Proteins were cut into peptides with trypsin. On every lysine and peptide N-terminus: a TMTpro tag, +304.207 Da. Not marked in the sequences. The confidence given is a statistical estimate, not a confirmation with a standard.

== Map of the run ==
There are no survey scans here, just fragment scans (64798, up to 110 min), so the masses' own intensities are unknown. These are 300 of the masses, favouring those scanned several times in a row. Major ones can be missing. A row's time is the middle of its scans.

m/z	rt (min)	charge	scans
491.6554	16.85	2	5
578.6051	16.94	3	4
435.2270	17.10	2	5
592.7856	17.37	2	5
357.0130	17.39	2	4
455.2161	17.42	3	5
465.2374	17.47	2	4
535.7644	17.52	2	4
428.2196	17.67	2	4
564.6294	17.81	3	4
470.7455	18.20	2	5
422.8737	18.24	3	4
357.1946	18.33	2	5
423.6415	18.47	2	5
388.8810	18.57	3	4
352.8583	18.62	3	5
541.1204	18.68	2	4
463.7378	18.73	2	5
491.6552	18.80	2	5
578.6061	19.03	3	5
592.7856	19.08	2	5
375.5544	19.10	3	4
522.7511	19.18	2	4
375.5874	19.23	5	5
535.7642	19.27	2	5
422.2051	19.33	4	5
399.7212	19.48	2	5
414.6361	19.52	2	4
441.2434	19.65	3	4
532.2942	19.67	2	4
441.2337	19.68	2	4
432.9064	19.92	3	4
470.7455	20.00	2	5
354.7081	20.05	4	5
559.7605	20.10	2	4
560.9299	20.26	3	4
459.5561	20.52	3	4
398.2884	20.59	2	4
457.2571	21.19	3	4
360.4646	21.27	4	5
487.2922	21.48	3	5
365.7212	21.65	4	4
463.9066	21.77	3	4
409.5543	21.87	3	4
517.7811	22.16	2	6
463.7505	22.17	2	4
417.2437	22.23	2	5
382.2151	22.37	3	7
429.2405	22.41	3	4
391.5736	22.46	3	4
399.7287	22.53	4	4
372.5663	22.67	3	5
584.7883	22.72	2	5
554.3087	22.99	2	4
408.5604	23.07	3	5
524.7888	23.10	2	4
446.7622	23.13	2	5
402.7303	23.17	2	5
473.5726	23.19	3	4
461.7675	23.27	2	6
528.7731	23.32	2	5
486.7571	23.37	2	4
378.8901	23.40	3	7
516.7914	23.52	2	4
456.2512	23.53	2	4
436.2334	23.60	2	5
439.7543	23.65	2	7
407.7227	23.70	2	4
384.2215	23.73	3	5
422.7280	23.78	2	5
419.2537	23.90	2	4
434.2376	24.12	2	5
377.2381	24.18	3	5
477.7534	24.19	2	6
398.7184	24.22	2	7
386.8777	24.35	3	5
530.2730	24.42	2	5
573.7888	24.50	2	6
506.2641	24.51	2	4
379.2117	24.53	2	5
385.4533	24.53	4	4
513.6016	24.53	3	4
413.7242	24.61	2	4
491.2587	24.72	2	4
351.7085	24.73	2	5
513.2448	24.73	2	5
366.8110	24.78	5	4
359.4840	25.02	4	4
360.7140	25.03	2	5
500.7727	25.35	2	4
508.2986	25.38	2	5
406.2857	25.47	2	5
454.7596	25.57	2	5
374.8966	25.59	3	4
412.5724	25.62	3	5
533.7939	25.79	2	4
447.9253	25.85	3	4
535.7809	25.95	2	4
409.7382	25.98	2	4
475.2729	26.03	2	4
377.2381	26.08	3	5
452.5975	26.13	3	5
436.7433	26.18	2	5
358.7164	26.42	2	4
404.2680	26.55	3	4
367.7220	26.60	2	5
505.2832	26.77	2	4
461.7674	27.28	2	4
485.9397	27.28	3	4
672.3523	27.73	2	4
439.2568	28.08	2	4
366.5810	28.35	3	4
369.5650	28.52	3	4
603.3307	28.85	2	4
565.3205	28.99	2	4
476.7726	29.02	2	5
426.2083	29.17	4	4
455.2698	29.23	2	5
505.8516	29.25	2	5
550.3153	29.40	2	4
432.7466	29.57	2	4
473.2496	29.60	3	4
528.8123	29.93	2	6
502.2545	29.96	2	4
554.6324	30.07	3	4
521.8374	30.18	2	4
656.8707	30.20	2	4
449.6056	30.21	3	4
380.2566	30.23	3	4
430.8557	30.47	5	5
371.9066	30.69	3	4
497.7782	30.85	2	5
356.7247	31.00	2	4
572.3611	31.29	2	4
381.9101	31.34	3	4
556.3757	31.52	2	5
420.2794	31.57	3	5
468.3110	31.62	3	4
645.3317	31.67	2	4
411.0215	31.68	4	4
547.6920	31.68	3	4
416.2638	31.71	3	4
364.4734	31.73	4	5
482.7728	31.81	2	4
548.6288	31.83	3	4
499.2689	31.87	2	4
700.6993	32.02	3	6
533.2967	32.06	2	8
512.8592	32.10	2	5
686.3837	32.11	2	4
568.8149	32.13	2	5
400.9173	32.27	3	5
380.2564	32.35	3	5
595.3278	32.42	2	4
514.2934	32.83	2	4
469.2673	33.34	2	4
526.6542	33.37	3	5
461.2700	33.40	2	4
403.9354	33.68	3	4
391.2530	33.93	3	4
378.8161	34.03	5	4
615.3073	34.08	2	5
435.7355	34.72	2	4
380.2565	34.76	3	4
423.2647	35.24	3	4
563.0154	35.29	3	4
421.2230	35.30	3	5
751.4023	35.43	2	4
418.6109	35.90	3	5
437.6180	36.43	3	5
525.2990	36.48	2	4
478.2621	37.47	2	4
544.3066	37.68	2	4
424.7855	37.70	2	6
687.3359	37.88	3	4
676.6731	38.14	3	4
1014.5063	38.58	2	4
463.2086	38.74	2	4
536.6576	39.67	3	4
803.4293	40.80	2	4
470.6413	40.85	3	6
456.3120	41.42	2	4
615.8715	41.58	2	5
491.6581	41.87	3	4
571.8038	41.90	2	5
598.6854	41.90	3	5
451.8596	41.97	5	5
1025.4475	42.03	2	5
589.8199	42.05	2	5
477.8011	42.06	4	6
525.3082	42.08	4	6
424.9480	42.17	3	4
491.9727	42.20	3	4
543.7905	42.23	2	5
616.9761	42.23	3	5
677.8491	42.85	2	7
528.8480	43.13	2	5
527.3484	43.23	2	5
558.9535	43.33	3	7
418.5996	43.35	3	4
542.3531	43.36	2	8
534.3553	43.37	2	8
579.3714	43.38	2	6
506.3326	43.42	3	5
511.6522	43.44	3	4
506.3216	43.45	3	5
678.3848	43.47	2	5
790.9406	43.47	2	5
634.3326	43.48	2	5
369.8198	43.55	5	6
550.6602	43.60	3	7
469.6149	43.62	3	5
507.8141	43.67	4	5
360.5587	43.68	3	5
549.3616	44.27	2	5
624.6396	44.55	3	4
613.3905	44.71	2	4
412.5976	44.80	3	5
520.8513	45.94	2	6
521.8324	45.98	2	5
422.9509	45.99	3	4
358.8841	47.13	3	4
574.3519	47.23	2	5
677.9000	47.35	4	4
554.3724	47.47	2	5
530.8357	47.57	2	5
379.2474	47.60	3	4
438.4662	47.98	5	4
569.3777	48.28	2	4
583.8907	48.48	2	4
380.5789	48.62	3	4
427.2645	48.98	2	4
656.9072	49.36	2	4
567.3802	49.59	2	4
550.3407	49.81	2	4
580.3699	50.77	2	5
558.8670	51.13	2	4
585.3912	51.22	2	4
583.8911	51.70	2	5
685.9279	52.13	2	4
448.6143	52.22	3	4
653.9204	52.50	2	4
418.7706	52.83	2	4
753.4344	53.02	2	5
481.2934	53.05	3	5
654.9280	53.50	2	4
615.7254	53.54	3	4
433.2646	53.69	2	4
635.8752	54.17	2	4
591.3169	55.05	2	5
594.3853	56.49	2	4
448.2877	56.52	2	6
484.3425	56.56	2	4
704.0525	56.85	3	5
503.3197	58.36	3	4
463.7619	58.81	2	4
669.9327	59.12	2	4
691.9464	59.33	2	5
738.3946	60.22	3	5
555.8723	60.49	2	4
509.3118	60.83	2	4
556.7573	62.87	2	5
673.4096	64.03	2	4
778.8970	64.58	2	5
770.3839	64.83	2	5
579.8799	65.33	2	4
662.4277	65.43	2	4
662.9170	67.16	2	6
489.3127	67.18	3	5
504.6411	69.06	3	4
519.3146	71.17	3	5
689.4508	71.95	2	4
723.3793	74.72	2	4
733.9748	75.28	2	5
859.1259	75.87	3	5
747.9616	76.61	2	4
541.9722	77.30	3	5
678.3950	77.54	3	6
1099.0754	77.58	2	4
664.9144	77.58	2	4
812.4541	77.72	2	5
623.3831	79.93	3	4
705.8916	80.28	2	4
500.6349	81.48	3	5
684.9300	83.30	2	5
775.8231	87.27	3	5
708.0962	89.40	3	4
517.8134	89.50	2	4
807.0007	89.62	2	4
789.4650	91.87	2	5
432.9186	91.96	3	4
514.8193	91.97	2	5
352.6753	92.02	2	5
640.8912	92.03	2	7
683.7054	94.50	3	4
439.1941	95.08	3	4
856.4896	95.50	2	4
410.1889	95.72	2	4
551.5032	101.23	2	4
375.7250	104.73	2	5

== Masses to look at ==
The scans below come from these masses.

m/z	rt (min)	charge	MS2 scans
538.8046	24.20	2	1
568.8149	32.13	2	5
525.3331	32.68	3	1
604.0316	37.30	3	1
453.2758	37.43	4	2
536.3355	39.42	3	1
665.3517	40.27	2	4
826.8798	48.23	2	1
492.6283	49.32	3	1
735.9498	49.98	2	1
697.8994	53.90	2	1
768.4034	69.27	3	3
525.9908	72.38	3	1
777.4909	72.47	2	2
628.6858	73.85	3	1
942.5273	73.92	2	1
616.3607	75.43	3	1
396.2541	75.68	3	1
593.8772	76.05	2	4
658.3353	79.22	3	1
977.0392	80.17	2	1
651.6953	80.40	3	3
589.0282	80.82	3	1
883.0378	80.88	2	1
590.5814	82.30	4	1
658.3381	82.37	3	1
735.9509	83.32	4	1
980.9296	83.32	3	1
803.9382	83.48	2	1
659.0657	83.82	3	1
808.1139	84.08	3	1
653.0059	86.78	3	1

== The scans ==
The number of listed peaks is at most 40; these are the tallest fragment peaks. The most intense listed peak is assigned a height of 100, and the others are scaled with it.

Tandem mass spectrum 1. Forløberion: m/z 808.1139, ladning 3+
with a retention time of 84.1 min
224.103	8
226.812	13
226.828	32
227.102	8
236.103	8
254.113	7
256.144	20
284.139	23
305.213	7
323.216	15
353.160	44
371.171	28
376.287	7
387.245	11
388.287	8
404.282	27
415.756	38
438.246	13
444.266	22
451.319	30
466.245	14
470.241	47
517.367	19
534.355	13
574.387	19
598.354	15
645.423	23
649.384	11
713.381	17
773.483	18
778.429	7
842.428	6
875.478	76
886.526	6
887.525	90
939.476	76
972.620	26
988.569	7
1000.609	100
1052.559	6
Ions assigned: y_1 +K 451.319 | y_2 +M(+15.99) 598.354 | y_3 +D 713.381 | y_4 +E 842.428 | y_5 +P 939.476 | y_5++ 470.241 | y_6 +L 1052.559 | b_1 +V 404.282 | b_2 +I 517.367 | b_3 +G 574.387 | b_4 +A 645.423 | b_5 +Q 773.483 | b_7 +GG 887.525 | b_8 +L 1000.609 | y_2-CH4SO 534.355 | y_3-CH4SO 649.384 | y_4-CH4SO 778.429 | y_5-CH4SO 875.478 | y_5-CH4SO++ 438.246 | a_1 376.287 | a_8 972.620 | int PE 227.102 | int PW-CO 256.144 | int PW 284.139 | int PWS-H2O 353.160 | int PWS 371.171 | tag ion 305.213
Call: VIGAQGGLPWSLPEDM(+15.99)K 0.99

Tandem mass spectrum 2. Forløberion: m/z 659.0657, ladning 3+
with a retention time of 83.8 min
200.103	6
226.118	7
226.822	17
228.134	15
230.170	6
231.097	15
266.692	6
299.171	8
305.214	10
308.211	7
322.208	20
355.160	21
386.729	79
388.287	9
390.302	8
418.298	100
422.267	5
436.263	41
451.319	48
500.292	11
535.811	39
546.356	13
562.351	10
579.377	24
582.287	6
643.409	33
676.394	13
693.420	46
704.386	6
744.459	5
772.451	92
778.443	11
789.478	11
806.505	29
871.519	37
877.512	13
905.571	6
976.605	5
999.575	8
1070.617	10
Ions assigned: y_1 +K 451.319 | y_2 +Q 579.377 | y_3 +N 693.420 | y_4 +L 806.505 | y_5 +V 905.571 | y_6 +A 976.605 | b_1 +L 418.298 | b_3 +PQ 643.409 | b_4 +E 772.451 | b_5 +V 871.519 | b_6 +Q 999.575 | b_7 +A 1070.617 | y_2-NH3 562.351 | y_3-NH3 676.394 | y_4-NH3 789.478 | a_1 390.302 | a_4 744.459 | int QA 200.103 | int PQ 226.118 | int VQ 228.134 | int VQA 299.171 | int PQE 355.160 | int PQEVQ 582.287 | tag ion 305.214
Call: LPQEVQAVLNQK 0.99

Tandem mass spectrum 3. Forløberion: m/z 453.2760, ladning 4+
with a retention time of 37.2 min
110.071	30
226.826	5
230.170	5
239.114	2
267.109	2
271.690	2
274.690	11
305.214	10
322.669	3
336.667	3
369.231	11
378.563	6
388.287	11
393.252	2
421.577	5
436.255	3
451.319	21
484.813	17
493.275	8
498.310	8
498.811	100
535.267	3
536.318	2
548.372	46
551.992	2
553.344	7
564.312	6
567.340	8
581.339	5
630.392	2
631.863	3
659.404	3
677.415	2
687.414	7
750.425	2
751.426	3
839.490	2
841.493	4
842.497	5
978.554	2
Ions assigned: y_1 +K 451.319 | y_2 +P 548.372 | y_2++ 274.690 | y_3 +E 677.415 | y_6++ +AKH 659.404 | b_1 +M 436.255 | b_2 +G 493.275 | b_3 +A 564.312 | b_4++ +K 498.811 | b_5++ +H 567.340 | b_5+++ 378.563 | b_6++ +E 631.863 | b_6+++ 421.577 | a_3 536.318 | int HE-CO 239.114 | int HE 267.109 | imm H 110.071 | tag ion 305.214
Call: MGAKHEPK 0.99

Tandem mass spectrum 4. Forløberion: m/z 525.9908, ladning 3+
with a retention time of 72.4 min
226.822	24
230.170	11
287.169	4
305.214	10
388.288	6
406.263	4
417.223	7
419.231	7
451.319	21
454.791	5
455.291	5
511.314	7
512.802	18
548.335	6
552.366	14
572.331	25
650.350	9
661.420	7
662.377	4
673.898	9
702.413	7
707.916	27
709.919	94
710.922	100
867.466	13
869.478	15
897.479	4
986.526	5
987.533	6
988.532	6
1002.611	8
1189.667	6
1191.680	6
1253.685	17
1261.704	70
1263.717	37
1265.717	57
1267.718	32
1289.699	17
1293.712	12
Ions assigned: y_1 +K 451.319 | y_2 +T 552.366 | b_1 +T 406.263 | b_3 +AA 548.335 | b_4 +I 661.420 | tag ion 305.214
Call: TAAILLDTK, carrying a sodium ion in place of a proton (+21.982 Da) at an undetermined site 0.40 or another sequence or form 0.60

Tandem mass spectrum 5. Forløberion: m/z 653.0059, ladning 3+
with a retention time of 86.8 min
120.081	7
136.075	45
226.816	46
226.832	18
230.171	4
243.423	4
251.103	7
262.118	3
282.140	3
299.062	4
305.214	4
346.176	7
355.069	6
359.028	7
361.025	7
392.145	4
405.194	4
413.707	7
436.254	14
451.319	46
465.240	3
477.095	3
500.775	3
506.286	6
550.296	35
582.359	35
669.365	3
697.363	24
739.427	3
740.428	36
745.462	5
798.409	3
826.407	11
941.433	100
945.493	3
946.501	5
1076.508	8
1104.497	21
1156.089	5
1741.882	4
Ions assigned: y_1 +K 451.319 | y_2 +M 582.359 | y_4 +SA 740.428 | b_1 +M 436.254 | b_2 +N 550.296 | b_3 +F 697.363 | b_4 +E 826.407 | b_5 +D 941.433 | b_6 +Y 1104.497 | a_3 669.365 | a_4 798.409 | a_6 1076.508 | int NF 262.118 | int FED 392.145 | imm F 120.081 | imm Y 136.075 | tag ion 305.214
Call: MNFEDYLSAMK 0.99

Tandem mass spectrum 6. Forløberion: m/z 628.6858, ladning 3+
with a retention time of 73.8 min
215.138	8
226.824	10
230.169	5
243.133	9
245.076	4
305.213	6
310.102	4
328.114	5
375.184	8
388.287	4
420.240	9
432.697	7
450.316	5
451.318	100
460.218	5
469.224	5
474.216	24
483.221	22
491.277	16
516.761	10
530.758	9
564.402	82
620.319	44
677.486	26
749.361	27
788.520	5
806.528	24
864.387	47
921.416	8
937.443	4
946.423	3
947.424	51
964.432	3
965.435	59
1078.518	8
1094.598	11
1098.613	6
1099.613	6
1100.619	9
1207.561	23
Ions assigned: y_1 +K 451.318 | y_2 +L 564.402 | y_3 +I 677.486 | y_4 +E 806.528 | b_1 +D 420.240 | b_2 +A 491.277 | b_3 +E 620.319 | b_4 +E 749.361 | b_5 +D 864.387 | b_6 +T 965.435 | b_7 +I 1078.518 | b_8 +E 1207.561 | y_4-H2O 788.520 | b_6-H2O 947.424 | a_6 937.443 | int TI 215.138 | int IE 243.133 | int ED 245.076 | tag ion 305.213
Call: DAEEDTIEILK 0.99

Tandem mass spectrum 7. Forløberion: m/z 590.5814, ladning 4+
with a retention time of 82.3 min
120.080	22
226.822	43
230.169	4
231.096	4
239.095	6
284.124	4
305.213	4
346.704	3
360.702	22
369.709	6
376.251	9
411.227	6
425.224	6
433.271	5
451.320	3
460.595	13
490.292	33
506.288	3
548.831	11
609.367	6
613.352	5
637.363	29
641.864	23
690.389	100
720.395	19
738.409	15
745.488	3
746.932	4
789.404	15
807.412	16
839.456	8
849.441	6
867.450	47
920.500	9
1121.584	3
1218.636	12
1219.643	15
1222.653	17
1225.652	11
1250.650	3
Ions assigned: y_6++ 548.831 | y_7++ +E 613.352 | y_8++ +G 641.864 | y_9++ +P 690.389 | y_9+++ 460.595 | y_10++ +I 746.932 | b_1 +A 376.251 | b_2 +G 433.271 | b_3 +G 490.292 | b_4 +F 637.363 | b_5 +T 738.409 | b_6 +E 867.450 | b_5-H2O 720.395 | b_6-H2O 849.441 | a_4 609.367 | a_6 839.456 | int TE 231.096 | int PGE 284.124 | imm F 120.080 | tag ion 305.213
Call: AGGFTEIPGEFWVGKR 0.99

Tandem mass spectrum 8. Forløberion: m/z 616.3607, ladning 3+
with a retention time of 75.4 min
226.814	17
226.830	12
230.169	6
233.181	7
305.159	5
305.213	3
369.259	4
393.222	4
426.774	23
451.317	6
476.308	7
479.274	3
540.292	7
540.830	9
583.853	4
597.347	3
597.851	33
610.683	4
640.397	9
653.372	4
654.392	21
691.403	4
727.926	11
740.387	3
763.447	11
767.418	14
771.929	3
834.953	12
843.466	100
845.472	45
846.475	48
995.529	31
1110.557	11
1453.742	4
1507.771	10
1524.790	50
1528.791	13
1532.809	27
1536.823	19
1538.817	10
Ions assigned: y_3 +AFR 393.222 | y_4 +F 540.292 | y_5 +I 653.372 | y_6 +N 767.418 | y_8 +VE 995.529 | y_9 +D 1110.557 | b_1++ +K 369.259 | b_2++ +D 426.774 | b_3++ +V 476.308 | b_4++ +E 540.830 | b_5++ +N 597.851 | b_6++ +I 654.392 | b_7++ +F 727.926 | b_8++ +A 763.447 | y_2-NH3 305.159 | prec-NH3+++ 610.683 | tag ion 305.213
Call: KDVENIFAFR 0.99

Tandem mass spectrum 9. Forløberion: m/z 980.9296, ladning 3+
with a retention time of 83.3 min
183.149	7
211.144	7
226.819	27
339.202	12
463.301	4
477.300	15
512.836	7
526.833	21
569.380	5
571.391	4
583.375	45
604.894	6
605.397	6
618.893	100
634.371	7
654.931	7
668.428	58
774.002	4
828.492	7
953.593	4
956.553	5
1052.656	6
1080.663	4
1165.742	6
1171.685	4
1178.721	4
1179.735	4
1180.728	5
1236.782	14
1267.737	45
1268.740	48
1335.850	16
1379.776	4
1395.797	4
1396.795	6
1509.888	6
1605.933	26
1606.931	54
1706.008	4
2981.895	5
Ions assigned: y_5 571.391 | y_7 +QE 828.492 | y_8 +Q 956.553 | y_11 +PTL 1267.737 | y_11++ 634.371 | y_12 +Q 1395.797 | y_14 +PL 1605.933 | b_3 +KSE 953.593 | b_3++ 477.300 | b_4 +V 1052.656 | b_4++ 526.833 | b_5 +L 1165.742 | b_5++ 583.375 | b_6 +A 1236.782 | b_6++ 618.893 | b_7 +V 1335.850 | b_7++ 668.428 | int PL-CO 183.149 | int PL 211.144 | int PLQ 339.202 | y_11 isotope 1268.740 | y_12 isotope 1396.795
Call: KSEVLAVPLQPTLQQEVILAR 0.99

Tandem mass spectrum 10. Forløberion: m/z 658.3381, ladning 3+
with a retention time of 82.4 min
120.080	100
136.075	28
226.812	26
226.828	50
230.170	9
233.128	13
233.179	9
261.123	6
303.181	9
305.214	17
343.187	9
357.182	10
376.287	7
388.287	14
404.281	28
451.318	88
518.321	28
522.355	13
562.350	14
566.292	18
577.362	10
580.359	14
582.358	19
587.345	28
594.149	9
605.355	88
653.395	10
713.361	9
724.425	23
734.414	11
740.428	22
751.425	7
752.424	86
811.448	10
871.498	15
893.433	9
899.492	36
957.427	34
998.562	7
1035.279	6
Compared with scan 5, the neutral mass is about 16.00 Da heavier. Shared peaks include that scan's y_1, y_2 and y_4. Moved by the same mass: scan 5's b_2 to 566.292, b_3 to 713.361, b_5 to 957.427.
Ions assigned: y_1 +K 451.318 | y_2 +M 582.358 | y_3 +A 653.395 | y_4 +S 740.428 | b_2 +M(+15.99)N 566.292 | b_3 +F 713.361 | b_5 +ED 957.427 | y_6-H2O 998.562 | b_5-CH4SO 893.433 | imm F 120.080 | imm Y 136.075 | tag ion 305.214
Call: M(+15.99)NFEDYLSAMK 0.99

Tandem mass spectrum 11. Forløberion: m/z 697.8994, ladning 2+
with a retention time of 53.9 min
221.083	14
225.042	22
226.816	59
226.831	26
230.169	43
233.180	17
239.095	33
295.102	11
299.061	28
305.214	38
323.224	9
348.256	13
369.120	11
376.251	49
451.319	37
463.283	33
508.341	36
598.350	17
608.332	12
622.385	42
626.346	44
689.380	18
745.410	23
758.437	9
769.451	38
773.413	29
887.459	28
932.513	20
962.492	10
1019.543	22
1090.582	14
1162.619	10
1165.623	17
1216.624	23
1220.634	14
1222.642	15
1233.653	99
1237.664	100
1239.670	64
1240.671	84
Ions assigned: y_1 +K 451.319 | y_2 +G 508.341 | y_3 +N 622.385 | y_4 +F 769.451 | y_5 +Y 932.513 | y_6 +S 1019.543 | b_1 +A 376.251 | b_2 +S 463.283 | b_3 +Y 626.346 | b_4 +F 773.413 | b_5 +N 887.459 | b_3-H2O 608.332 | a_1 348.256 | a_3 598.350 | prec-NH3++ 689.380 | tag ion 305.214
Call: ASYFNGK 0.99

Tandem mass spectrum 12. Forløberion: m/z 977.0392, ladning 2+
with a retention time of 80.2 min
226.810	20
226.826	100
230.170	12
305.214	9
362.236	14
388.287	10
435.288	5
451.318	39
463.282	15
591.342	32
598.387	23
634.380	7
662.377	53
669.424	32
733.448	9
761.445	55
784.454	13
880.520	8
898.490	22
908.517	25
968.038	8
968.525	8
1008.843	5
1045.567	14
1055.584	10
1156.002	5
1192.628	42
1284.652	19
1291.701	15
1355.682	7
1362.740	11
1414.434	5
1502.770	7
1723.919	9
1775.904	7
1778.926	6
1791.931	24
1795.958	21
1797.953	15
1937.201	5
Ions assigned: y_1 +K 451.318 | y_2 +F 598.387 | y_3 +A 669.424 | y_4 +D 784.454 | y_5 +N 898.490 | y_6 +F 1045.567 | y_7 +F 1192.628 | y_8 +V 1291.701 | y_9 +A 1362.740 | b_1 +G 362.236 | b_2 +T 463.282 | b_3 +Q 591.342 | b_4 +A 662.377 | b_5 +V 761.445 | b_6 +F 908.517 | b_7 +F 1055.584 | b_9 +ND 1284.652 | b_10 +A 1355.682 | b_11 +F 1502.770 | a_2 435.288 | a_4 634.380 | a_5 733.448 | a_6 880.520 | prec-H2O++ 968.038 | prec-NH3++ 968.525 | tag ion 305.214
Call: GTQAVFFNDAFK 0.99

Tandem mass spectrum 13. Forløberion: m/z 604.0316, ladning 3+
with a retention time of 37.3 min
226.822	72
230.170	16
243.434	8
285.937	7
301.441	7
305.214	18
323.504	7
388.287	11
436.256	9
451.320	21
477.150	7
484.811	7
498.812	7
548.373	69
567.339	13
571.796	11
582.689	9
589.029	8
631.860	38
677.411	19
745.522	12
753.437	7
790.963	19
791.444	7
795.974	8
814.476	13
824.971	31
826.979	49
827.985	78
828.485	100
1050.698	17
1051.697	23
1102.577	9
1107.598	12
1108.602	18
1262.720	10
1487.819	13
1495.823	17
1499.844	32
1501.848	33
The same neutral mass as scan 3, in a different charge state and at about the same time. Shared peaks include that scan's b_1, b_4++, b_5++, b_6++, y_1, y_2 and y_3.
Ions assigned: y_1 +K 451.320 | y_2 +P 548.373 | y_3 +E 677.411 | y_4 +H 814.476 | b_1 +M 436.256 | b_4++ +GAK 498.812 | b_5++ +H 567.339 | b_6 +E 1262.720 | b_6++ 631.860 | tag ion 305.214
Call: MGAKHEPK 0.99

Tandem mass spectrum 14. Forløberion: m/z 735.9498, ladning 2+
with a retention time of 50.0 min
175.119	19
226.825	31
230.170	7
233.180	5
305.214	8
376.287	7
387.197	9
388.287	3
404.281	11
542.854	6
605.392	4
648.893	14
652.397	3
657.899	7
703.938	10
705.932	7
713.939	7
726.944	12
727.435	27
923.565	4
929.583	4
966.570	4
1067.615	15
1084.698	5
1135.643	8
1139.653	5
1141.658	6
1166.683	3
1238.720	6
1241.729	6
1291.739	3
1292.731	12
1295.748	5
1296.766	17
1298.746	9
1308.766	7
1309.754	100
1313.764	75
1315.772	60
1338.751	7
Ions assigned: y_1 +R 175.119 | y_3 +PD 387.197 | y_5 +FK 966.570 | y_6 +T 1067.615 | b_1 +V 404.281 | b_3 +TF 652.397 | b_4 +K 1084.698 | b_4++ 542.854 | b_6 +PD 1296.766 | b_6++ 648.893 | a_1 376.287 | prec-H2O++ 726.944 | prec-NH3++ 727.435 | tag ion 305.214
Call: VTFKPDR 0.98

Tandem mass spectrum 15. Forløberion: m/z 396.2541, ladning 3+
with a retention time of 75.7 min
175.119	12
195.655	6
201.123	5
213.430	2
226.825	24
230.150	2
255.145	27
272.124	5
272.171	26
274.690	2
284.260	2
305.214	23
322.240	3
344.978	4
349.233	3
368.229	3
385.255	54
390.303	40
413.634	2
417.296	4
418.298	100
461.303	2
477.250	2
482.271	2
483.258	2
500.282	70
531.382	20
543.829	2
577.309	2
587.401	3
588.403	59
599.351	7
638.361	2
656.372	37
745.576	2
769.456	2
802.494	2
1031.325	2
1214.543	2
Ions assigned: y_1 +R 175.119 | y_2 +P 272.171 | y_3 +L 385.255 | y_4 +D 500.282 | y_5 +V 599.351 | y_6 +G 656.372 | y_7 +L 769.456 | b_1 +I 418.298 | b_2 +L 531.382 | b_3 +G 588.403 | b_5 +VD 802.494 | y_2-NH3 255.145 | y_3-NH3 368.229 | y_4-H2O 482.271 | y_4-NH3 483.258 | y_6-H2O 638.361 | a_1 390.303 | int GVD 272.124 | tag ion 305.214
Call: ILGVDLPR 0.50 or LLGVDLPR 0.50
These differ only by I and L, which have the same mass.

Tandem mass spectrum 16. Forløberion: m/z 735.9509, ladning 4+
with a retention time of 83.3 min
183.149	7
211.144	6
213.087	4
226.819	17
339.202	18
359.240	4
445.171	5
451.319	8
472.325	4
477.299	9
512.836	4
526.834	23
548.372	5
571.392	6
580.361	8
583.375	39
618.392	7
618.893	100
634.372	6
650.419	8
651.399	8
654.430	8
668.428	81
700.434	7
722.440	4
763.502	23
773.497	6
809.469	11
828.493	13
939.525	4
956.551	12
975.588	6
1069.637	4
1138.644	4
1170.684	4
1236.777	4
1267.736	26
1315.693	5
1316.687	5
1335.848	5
The same neutral mass as scan 9, at another charge and at about the same time. Shared peaks include that scan's b_6++, b_7, b_7++, y_5, y_7, y_8, y_11 and y_11++.
Ions assigned: y_3 +LAR 359.240 | y_4 +I 472.325 | y_5 +V 571.392 | y_6 +E 700.434 | y_7 +Q 828.493 | y_8 +Q 956.551 | y_9 +L 1069.637 | y_10 +T 1170.684 | y_11 +P 1267.736 | y_11++ 634.372 | b_3++ +KSE 477.299 | b_4++ +V 526.834 | b_5++ +L 583.375 | b_6 +A 1236.777 | b_6++ 618.893 | b_7 +V 1335.848 | b_7++ 668.428 | b_9++ +PL 773.497 | y_8-NH3 939.525 | int PL-CO 183.149 | int PL 211.144 | int PLQ 339.202
Call: KSEVLAVPLQPTLQQEVILAR 0.99

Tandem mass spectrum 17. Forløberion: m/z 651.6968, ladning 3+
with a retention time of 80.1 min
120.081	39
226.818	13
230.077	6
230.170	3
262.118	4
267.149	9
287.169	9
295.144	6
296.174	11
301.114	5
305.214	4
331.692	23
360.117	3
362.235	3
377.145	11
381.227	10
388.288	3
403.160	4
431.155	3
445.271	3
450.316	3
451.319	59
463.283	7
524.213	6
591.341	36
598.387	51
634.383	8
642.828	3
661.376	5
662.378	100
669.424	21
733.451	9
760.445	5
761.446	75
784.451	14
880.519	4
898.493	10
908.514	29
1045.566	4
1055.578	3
Same neutral mass as scan 12, at another charge and at about the same time. The peaks in common include scan 12's b_6, b_7, y_1, y_2, y_3, y_4, y_5 and y_6.
Ions assigned: y_1 +K 451.319 | y_2 +F 598.387 | y_3 +A 669.424 | y_4 +D 784.451 | y_5 +N 898.493 | y_6 +F 1045.566 | b_1 +G 362.235 | b_2 +T 463.283 | b_3 +Q 591.341 | b_4 +A 662.378 | b_5 +V 761.446 | b_6 +F 908.514 | b_7 +F 1055.578 | b_2-H2O 445.271 | a_4 634.383 | a_5 733.451 | a_6 880.519 | int ND 230.077 | int FN 262.118 | int FF-CO 267.149 | int FF 295.144 | int NDA 301.114 | int FND 377.145 | int FFND 524.213 | imm F 120.081 | tag ion 305.214
Call: GTQAVFFNDAFK 0.99

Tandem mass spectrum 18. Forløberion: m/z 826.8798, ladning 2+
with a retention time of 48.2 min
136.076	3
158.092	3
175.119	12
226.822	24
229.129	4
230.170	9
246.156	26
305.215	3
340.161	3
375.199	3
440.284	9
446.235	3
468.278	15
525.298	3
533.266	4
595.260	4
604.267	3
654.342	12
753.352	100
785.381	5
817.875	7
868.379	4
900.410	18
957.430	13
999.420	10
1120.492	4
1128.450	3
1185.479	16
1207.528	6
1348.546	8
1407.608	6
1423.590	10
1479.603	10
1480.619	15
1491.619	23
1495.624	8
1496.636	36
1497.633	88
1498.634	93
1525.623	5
Ions assigned: y_1 +R 175.119 | y_2 +A 246.156 | y_3 +E 375.199 | y_4 +A 446.235 | y_5 +S 533.266 | y_7 +GY 753.352 | y_8 +D 868.379 | y_9 +M 999.420 | y_11 +GE 1185.479 | b_1 +Y 468.278 | b_2 +G 525.298 | b_3 +E 654.342 | b_4 +M 785.381 | b_5 +D 900.410 | b_6 +G 957.430 | b_7 +Y 1120.492 | b_8 +S 1207.528 | b_10 +AE 1407.608 | y_1-NH3 158.092 | y_2-NH3 229.129 | a_1 440.284 | prec-H2O++ 817.875 | imm Y 136.076 | tag ion 305.215
Call: YGEMDGYSAEAR 0.99

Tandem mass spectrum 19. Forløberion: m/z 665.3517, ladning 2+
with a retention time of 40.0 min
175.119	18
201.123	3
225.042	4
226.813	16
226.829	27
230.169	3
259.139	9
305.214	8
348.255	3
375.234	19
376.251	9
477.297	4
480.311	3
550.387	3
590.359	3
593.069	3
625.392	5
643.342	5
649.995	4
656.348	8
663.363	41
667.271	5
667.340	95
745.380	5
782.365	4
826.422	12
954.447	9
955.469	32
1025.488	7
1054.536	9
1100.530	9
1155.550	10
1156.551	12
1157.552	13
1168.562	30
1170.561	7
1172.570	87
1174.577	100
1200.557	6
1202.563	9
Ions assigned: y_1 +R 175.119 | y_3 +VT 375.234 | y_5 +YE 667.340 | y_6 +D 782.365 | y_8 +TA 954.447 | b_1 +A 376.251 | b_2 +T 477.297 | b_4 +AD 663.363 | b_5 +Y 826.422 | b_6 +E 955.469 | b_7 +V 1054.536 | y_2-NH3 259.139 | a_1 348.255 | prec-H2O++ 656.348 | int VT 201.123 | tag ion 305.214
Call: ATADYEVTR 0.99

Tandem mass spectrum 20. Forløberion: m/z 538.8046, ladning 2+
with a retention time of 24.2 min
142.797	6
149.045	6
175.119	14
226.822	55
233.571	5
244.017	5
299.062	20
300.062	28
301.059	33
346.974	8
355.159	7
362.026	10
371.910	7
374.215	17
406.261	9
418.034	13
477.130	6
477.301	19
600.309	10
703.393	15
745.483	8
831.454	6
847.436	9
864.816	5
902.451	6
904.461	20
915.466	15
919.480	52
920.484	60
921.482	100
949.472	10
Ions assigned: y_1 +R 175.119 | y_3 +QA 374.215 | y_5 +PE 600.309 | b_1 +T 406.261 | b_2 +A 477.301 | b_4 +PE 703.393 | b_5 +Q 831.454
Call: TAPEQAR 0.70 or another sequence or form 0.30

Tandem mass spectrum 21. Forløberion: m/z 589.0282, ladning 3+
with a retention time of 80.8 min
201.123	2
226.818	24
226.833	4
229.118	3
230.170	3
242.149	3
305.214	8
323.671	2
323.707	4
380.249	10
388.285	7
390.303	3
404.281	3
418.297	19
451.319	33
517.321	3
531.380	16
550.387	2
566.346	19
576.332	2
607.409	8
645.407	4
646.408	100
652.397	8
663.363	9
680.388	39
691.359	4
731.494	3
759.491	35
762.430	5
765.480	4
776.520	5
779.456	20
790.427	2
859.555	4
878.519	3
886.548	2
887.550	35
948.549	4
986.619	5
Ions assigned: y_1 +K 451.319 | y_2 +D 566.346 | y_3 +N 680.388 | y_4 +V 779.456 | y_5 +V 878.519 | b_1 +L 418.297 | b_2 +I 531.380 | b_3 +D 646.408 | b_4 +L 759.491 | b_5 +Q 887.550 | b_6 +V 986.619 | y_3-NH3 663.363 | y_4-NH3 762.430 | a_1 390.303 | a_4 731.494 | a_5 859.555 | int ID-CO 201.123 | int ID 229.118 | int LQ 242.149 | tag ion 305.214
Call: LIDLQVVNDK 0.99

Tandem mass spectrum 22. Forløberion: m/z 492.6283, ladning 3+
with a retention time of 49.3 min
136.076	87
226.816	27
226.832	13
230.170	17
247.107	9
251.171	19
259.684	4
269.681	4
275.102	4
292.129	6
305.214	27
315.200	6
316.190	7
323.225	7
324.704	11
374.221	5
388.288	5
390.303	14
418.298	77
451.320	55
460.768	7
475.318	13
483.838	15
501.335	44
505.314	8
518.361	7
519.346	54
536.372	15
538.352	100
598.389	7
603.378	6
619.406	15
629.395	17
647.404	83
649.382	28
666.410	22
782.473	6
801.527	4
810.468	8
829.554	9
Ions assigned: y_1 +K 451.320 | y_2 +S 538.352 | y_2++ 269.681 | y_3 +Q 666.410 | b_1 +L 418.298 | b_2 +T 519.346 | b_3 +Q 647.404 | b_4 +Y 810.468 | y_3-NH3 649.382 | y_3-H2O++ 324.704 | b_2-H2O 501.335 | b_3-H2O 629.395 | a_1 390.303 | a_3 619.406 | a_4 782.473 | int QY 292.129 | imm Y 136.076 | tag ion 305.214
Call: LTQYQSK 0.95

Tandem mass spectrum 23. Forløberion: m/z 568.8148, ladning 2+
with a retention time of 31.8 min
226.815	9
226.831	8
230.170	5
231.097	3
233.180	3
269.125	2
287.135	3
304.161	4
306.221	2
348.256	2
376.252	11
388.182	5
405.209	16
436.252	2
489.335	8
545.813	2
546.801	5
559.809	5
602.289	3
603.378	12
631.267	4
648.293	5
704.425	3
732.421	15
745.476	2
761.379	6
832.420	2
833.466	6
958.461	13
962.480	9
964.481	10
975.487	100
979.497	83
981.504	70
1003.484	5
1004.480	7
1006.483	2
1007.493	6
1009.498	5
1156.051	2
Ions assigned: y_2 +ER 304.161 | y_3 +T 405.209 | y_5 +NE 648.293 | y_6 +I 761.379 | b_1 +A 376.252 | b_2 +I 489.335 | b_3 +N 603.378 | b_4 +E 732.421 | b_5 +T 833.466 | y_2-NH3 287.135 | y_3-NH3 388.182 | y_5-NH3 631.267 | a_1 348.256 | a_4 704.425 | prec-H2O++ 559.809
Call: AINETER 0.99

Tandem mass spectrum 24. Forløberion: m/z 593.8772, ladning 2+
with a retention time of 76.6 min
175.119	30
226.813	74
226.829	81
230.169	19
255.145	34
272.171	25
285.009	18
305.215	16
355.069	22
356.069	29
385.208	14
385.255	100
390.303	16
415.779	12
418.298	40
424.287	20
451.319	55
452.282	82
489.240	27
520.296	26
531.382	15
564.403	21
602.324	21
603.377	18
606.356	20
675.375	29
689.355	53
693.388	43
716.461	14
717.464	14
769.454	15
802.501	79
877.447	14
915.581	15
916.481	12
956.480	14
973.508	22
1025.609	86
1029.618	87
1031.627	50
Ions assigned: y_1 +R 175.119 | y_2 +P 272.171 | y_3 +L 385.255 | y_7 769.454 | b_1 +I 418.298 | b_2 +L 531.382 | b_5 +GVD 802.501 | b_6 +L 915.581 | y_2-NH3 255.145 | a_1 390.303 | int LGVD 385.208 | tag ion 305.215
Call: ILGVDLPR 0.50 or LLGVDLPR 0.50
These differ only by I and L, which have the same mass.
Probable co-eluting peptide: FPGSLGNLSINAER, 3+, precursor 593.66. Ions: y_4 489.240 | y_5 602.324 | b_3 606.356 | y_6 689.355 | b_4 693.388 | y_8 916.481 | y_9 973.508

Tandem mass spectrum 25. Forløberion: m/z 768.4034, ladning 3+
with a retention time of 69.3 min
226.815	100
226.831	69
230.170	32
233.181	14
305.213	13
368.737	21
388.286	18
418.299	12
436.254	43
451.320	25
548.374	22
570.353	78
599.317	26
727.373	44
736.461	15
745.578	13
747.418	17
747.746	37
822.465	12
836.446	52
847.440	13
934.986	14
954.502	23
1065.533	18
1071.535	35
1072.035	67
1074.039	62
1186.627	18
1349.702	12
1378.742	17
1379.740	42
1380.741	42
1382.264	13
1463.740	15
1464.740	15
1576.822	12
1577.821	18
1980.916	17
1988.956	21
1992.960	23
Ions assigned: y_3 +KER 736.461 | y_3++ 368.737 | y_7 1186.627 | y_8 +Y 1349.702 | y_9 +N 1463.740 | y_10 +I 1576.822 | b_1 +M 436.254 | b_2 +Y 599.317 | b_3 +Q 727.373 | b_5 +IN 954.502 | tag ion 305.213 | y_9 isotope 1464.740 | y_10 isotope 1577.821
Call: MYQINYFTSDKER 0.99

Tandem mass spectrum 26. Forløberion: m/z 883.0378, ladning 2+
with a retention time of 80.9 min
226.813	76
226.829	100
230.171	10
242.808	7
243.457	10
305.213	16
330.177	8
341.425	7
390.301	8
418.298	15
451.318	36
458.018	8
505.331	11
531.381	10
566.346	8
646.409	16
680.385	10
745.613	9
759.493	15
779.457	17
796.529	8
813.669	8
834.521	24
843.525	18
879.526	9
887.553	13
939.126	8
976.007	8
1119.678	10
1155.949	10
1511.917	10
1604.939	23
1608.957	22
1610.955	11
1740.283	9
Same neutral mass as scan 21, at another charge and at about the same time. Recurring here: that scan's b_2, b_3, b_4, b_5, y_1, y_2, y_3 and y_4.
Ions assigned: y_1 +K 451.318 | y_2 +D 566.346 | y_3 +N 680.385 | y_4 +V 779.457 | b_1 +L 418.298 | b_2 +I 531.381 | b_3 +D 646.409 | b_4 +L 759.493 | b_5 +Q 887.553 | a_1 390.301 | tag ion 305.213
Call: LIDLQVVNDK 0.99

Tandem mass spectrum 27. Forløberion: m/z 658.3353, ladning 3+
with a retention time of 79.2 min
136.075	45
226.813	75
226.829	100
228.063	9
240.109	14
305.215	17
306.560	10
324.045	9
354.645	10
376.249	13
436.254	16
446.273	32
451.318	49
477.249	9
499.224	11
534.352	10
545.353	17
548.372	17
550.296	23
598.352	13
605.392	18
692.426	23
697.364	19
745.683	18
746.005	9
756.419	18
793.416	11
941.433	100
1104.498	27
Against scan 5, the neutral mass is about 15.99 Da heavier. Shared peaks include that scan's b_1, b_2, b_3, b_5, b_6 and y_1. Shifted by that mass: that scan's y_2 to 598.352, y_4 to 756.419.
Ions assigned: y_1 +K 451.318 | y_2 +M(+15.99) 598.352 | y_4 +SA 756.419 | b_1 +M 436.254 | b_2 +N 550.296 | b_3 +F 697.364 | b_5 +ED 941.433 | b_6 +Y 1104.498 | y_2-CH4SO 534.352 | y_3-CH4SO 605.392 | y_4-CH4SO 692.426 | imm Y 136.075 | tag ion 305.215
Call: MNFEDYLSAM(+15.99)K 0.99

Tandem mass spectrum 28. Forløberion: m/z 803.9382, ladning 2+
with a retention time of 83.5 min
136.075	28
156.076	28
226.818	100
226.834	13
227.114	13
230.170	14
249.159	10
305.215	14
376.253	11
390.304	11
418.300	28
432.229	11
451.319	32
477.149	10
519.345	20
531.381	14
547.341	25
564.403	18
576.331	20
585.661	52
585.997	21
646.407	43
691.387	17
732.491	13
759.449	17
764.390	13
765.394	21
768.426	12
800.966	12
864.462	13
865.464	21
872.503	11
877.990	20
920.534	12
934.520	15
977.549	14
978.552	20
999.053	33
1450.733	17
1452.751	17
Ions assigned: -
Call: no confident match

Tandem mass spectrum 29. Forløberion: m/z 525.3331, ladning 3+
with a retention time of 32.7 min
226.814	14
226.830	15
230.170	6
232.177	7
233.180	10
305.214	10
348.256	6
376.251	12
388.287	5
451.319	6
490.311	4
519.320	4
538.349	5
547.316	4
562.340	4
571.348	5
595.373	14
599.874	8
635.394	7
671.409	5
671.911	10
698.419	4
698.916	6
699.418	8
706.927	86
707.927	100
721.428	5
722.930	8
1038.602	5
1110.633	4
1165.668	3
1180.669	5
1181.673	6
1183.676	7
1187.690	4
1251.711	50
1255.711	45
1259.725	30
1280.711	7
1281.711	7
Ions assigned: y_1 +K 451.319 | y_2 +S 538.349 | y_3 +G 595.373 | y_6++ +GNK 599.874 | b_1 +A 376.251 | b_3 +GN 547.316 | b_4++ +K 490.311 | b_6++ +GS 562.340 | a_1 348.256 | tag ion 305.214
Call: AGNKGSK 0.90

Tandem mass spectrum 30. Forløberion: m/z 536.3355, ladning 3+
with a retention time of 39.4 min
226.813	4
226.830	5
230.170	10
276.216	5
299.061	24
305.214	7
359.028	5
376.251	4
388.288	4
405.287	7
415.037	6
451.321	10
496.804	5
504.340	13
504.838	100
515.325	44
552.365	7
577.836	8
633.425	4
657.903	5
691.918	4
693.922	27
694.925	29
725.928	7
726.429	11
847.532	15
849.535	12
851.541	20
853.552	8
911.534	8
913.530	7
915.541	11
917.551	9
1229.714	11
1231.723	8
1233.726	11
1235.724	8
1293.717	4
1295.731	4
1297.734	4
Ions assigned: -
Call: no peptide assigned

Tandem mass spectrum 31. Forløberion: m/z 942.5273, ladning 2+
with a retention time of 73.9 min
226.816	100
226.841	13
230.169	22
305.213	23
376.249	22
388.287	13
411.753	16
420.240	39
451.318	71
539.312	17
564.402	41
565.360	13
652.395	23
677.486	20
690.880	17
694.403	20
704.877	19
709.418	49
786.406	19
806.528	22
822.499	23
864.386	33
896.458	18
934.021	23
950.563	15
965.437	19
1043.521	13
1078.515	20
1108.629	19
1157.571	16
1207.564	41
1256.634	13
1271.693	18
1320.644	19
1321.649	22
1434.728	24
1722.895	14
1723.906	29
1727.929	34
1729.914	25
The same neutral mass as scan 6, at another charge and at about the same time. Recurring here: scan 6's b_5, b_6, b_7, b_8, y_1, y_2, y_3 and y_4.
Ions assigned: y_1 +K 451.318 | y_2 +L 564.402 | y_3 +I 677.486 | y_4 +E 806.528 | b_1 +D 420.240 | b_5 864.386 | b_6 +T 965.437 | b_7 +I 1078.515 | b_8 +E 1207.564 | b_9 +I 1320.644 | tag ion 305.213 | b_9 isotope 1321.649
Call: DAEEDTIEILK 0.99
Probable co-eluting peptide: AYLGLQGTYHYVNFSDENK, 3+, precursor 943.16. Ions: b_2 539.312 | y_2 565.360 | b_3 652.395 | y_3 694.403 | b_4 709.418 | b_5 822.499 | y_5 896.458 | b_6 950.563 | b_8 1108.629 | y_7 1157.571 | y_8 1256.634 | b_9 1271.693

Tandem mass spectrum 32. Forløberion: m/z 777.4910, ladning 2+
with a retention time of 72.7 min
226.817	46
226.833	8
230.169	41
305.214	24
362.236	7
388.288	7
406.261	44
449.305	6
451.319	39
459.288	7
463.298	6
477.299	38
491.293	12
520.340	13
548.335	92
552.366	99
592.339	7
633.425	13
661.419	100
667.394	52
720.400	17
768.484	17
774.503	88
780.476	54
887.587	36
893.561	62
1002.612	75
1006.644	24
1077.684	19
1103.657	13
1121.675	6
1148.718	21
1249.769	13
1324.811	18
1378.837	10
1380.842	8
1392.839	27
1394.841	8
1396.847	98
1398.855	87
Ions assigned: y_1 +K 451.319 | y_2 +T 552.366 | y_3 +D 667.394 | y_4 +L 780.476 | y_5 +L 893.561 | y_6 +I 1006.644 | y_7 +A 1077.684 | y_8 +A 1148.718 | b_1 +T 406.261 | b_2 +A 477.299 | b_3 +A 548.335 | b_4 +I 661.419 | b_5 +L 774.503 | b_6 +L 887.587 | b_7 +D 1002.612 | b_8 +T 1103.657 | b_2-H2O 459.288 | a_2 449.305 | a_3 520.340 | a_4 633.425 | prec-H2O++ 768.484 | tag ion 305.214
Call: TAAILLDTK 0.99

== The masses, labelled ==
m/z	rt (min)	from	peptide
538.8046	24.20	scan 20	TAPEQAR (uncertain)
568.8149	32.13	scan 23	AINETER
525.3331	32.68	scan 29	AGNKGSK
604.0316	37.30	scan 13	MGAKHEPK
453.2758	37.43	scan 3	MGAKHEPK
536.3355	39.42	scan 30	no label
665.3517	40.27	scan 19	ATADYEVTR
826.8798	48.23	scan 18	YGEMDGYSAEAR
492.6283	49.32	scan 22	LTQYQSK
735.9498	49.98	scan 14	VTFKPDR
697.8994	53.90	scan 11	ASYFNGK
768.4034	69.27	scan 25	MYQINYFTSDKER
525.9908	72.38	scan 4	TAAILLDTK and a sodium ion in place of a proton (+21.982 Da), position not fixed by the fragments (only a guess)
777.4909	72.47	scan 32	TAAILLDTK
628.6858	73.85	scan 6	DAEEDTIEILK
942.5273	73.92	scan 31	DAEEDTIEILK
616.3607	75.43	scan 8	KDVENIFAFR
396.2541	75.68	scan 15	ILGVDLPR (I or L uncertain)
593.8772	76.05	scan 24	ILGVDLPR (I or L uncertain)
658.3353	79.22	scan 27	MNFEDYLSAM(+15.99)K
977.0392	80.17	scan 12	GTQAVFFNDAFK
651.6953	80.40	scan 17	GTQAVFFNDAFK
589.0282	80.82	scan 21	LIDLQVVNDK
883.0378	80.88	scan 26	LIDLQVVNDK
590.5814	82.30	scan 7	AGGFTEIPGEFWVGKR
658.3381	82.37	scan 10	M(+15.99)NFEDYLSAMK
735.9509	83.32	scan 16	KSEVLAVPLQPTLQQEVILAR
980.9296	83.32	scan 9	KSEVLAVPLQPTLQQEVILAR
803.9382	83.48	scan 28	no label
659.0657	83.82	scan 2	LPQEVQAVLNQK
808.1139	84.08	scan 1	VIGAQGGLPWSLPEDM(+15.99)K
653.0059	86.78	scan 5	MNFEDYLSAMK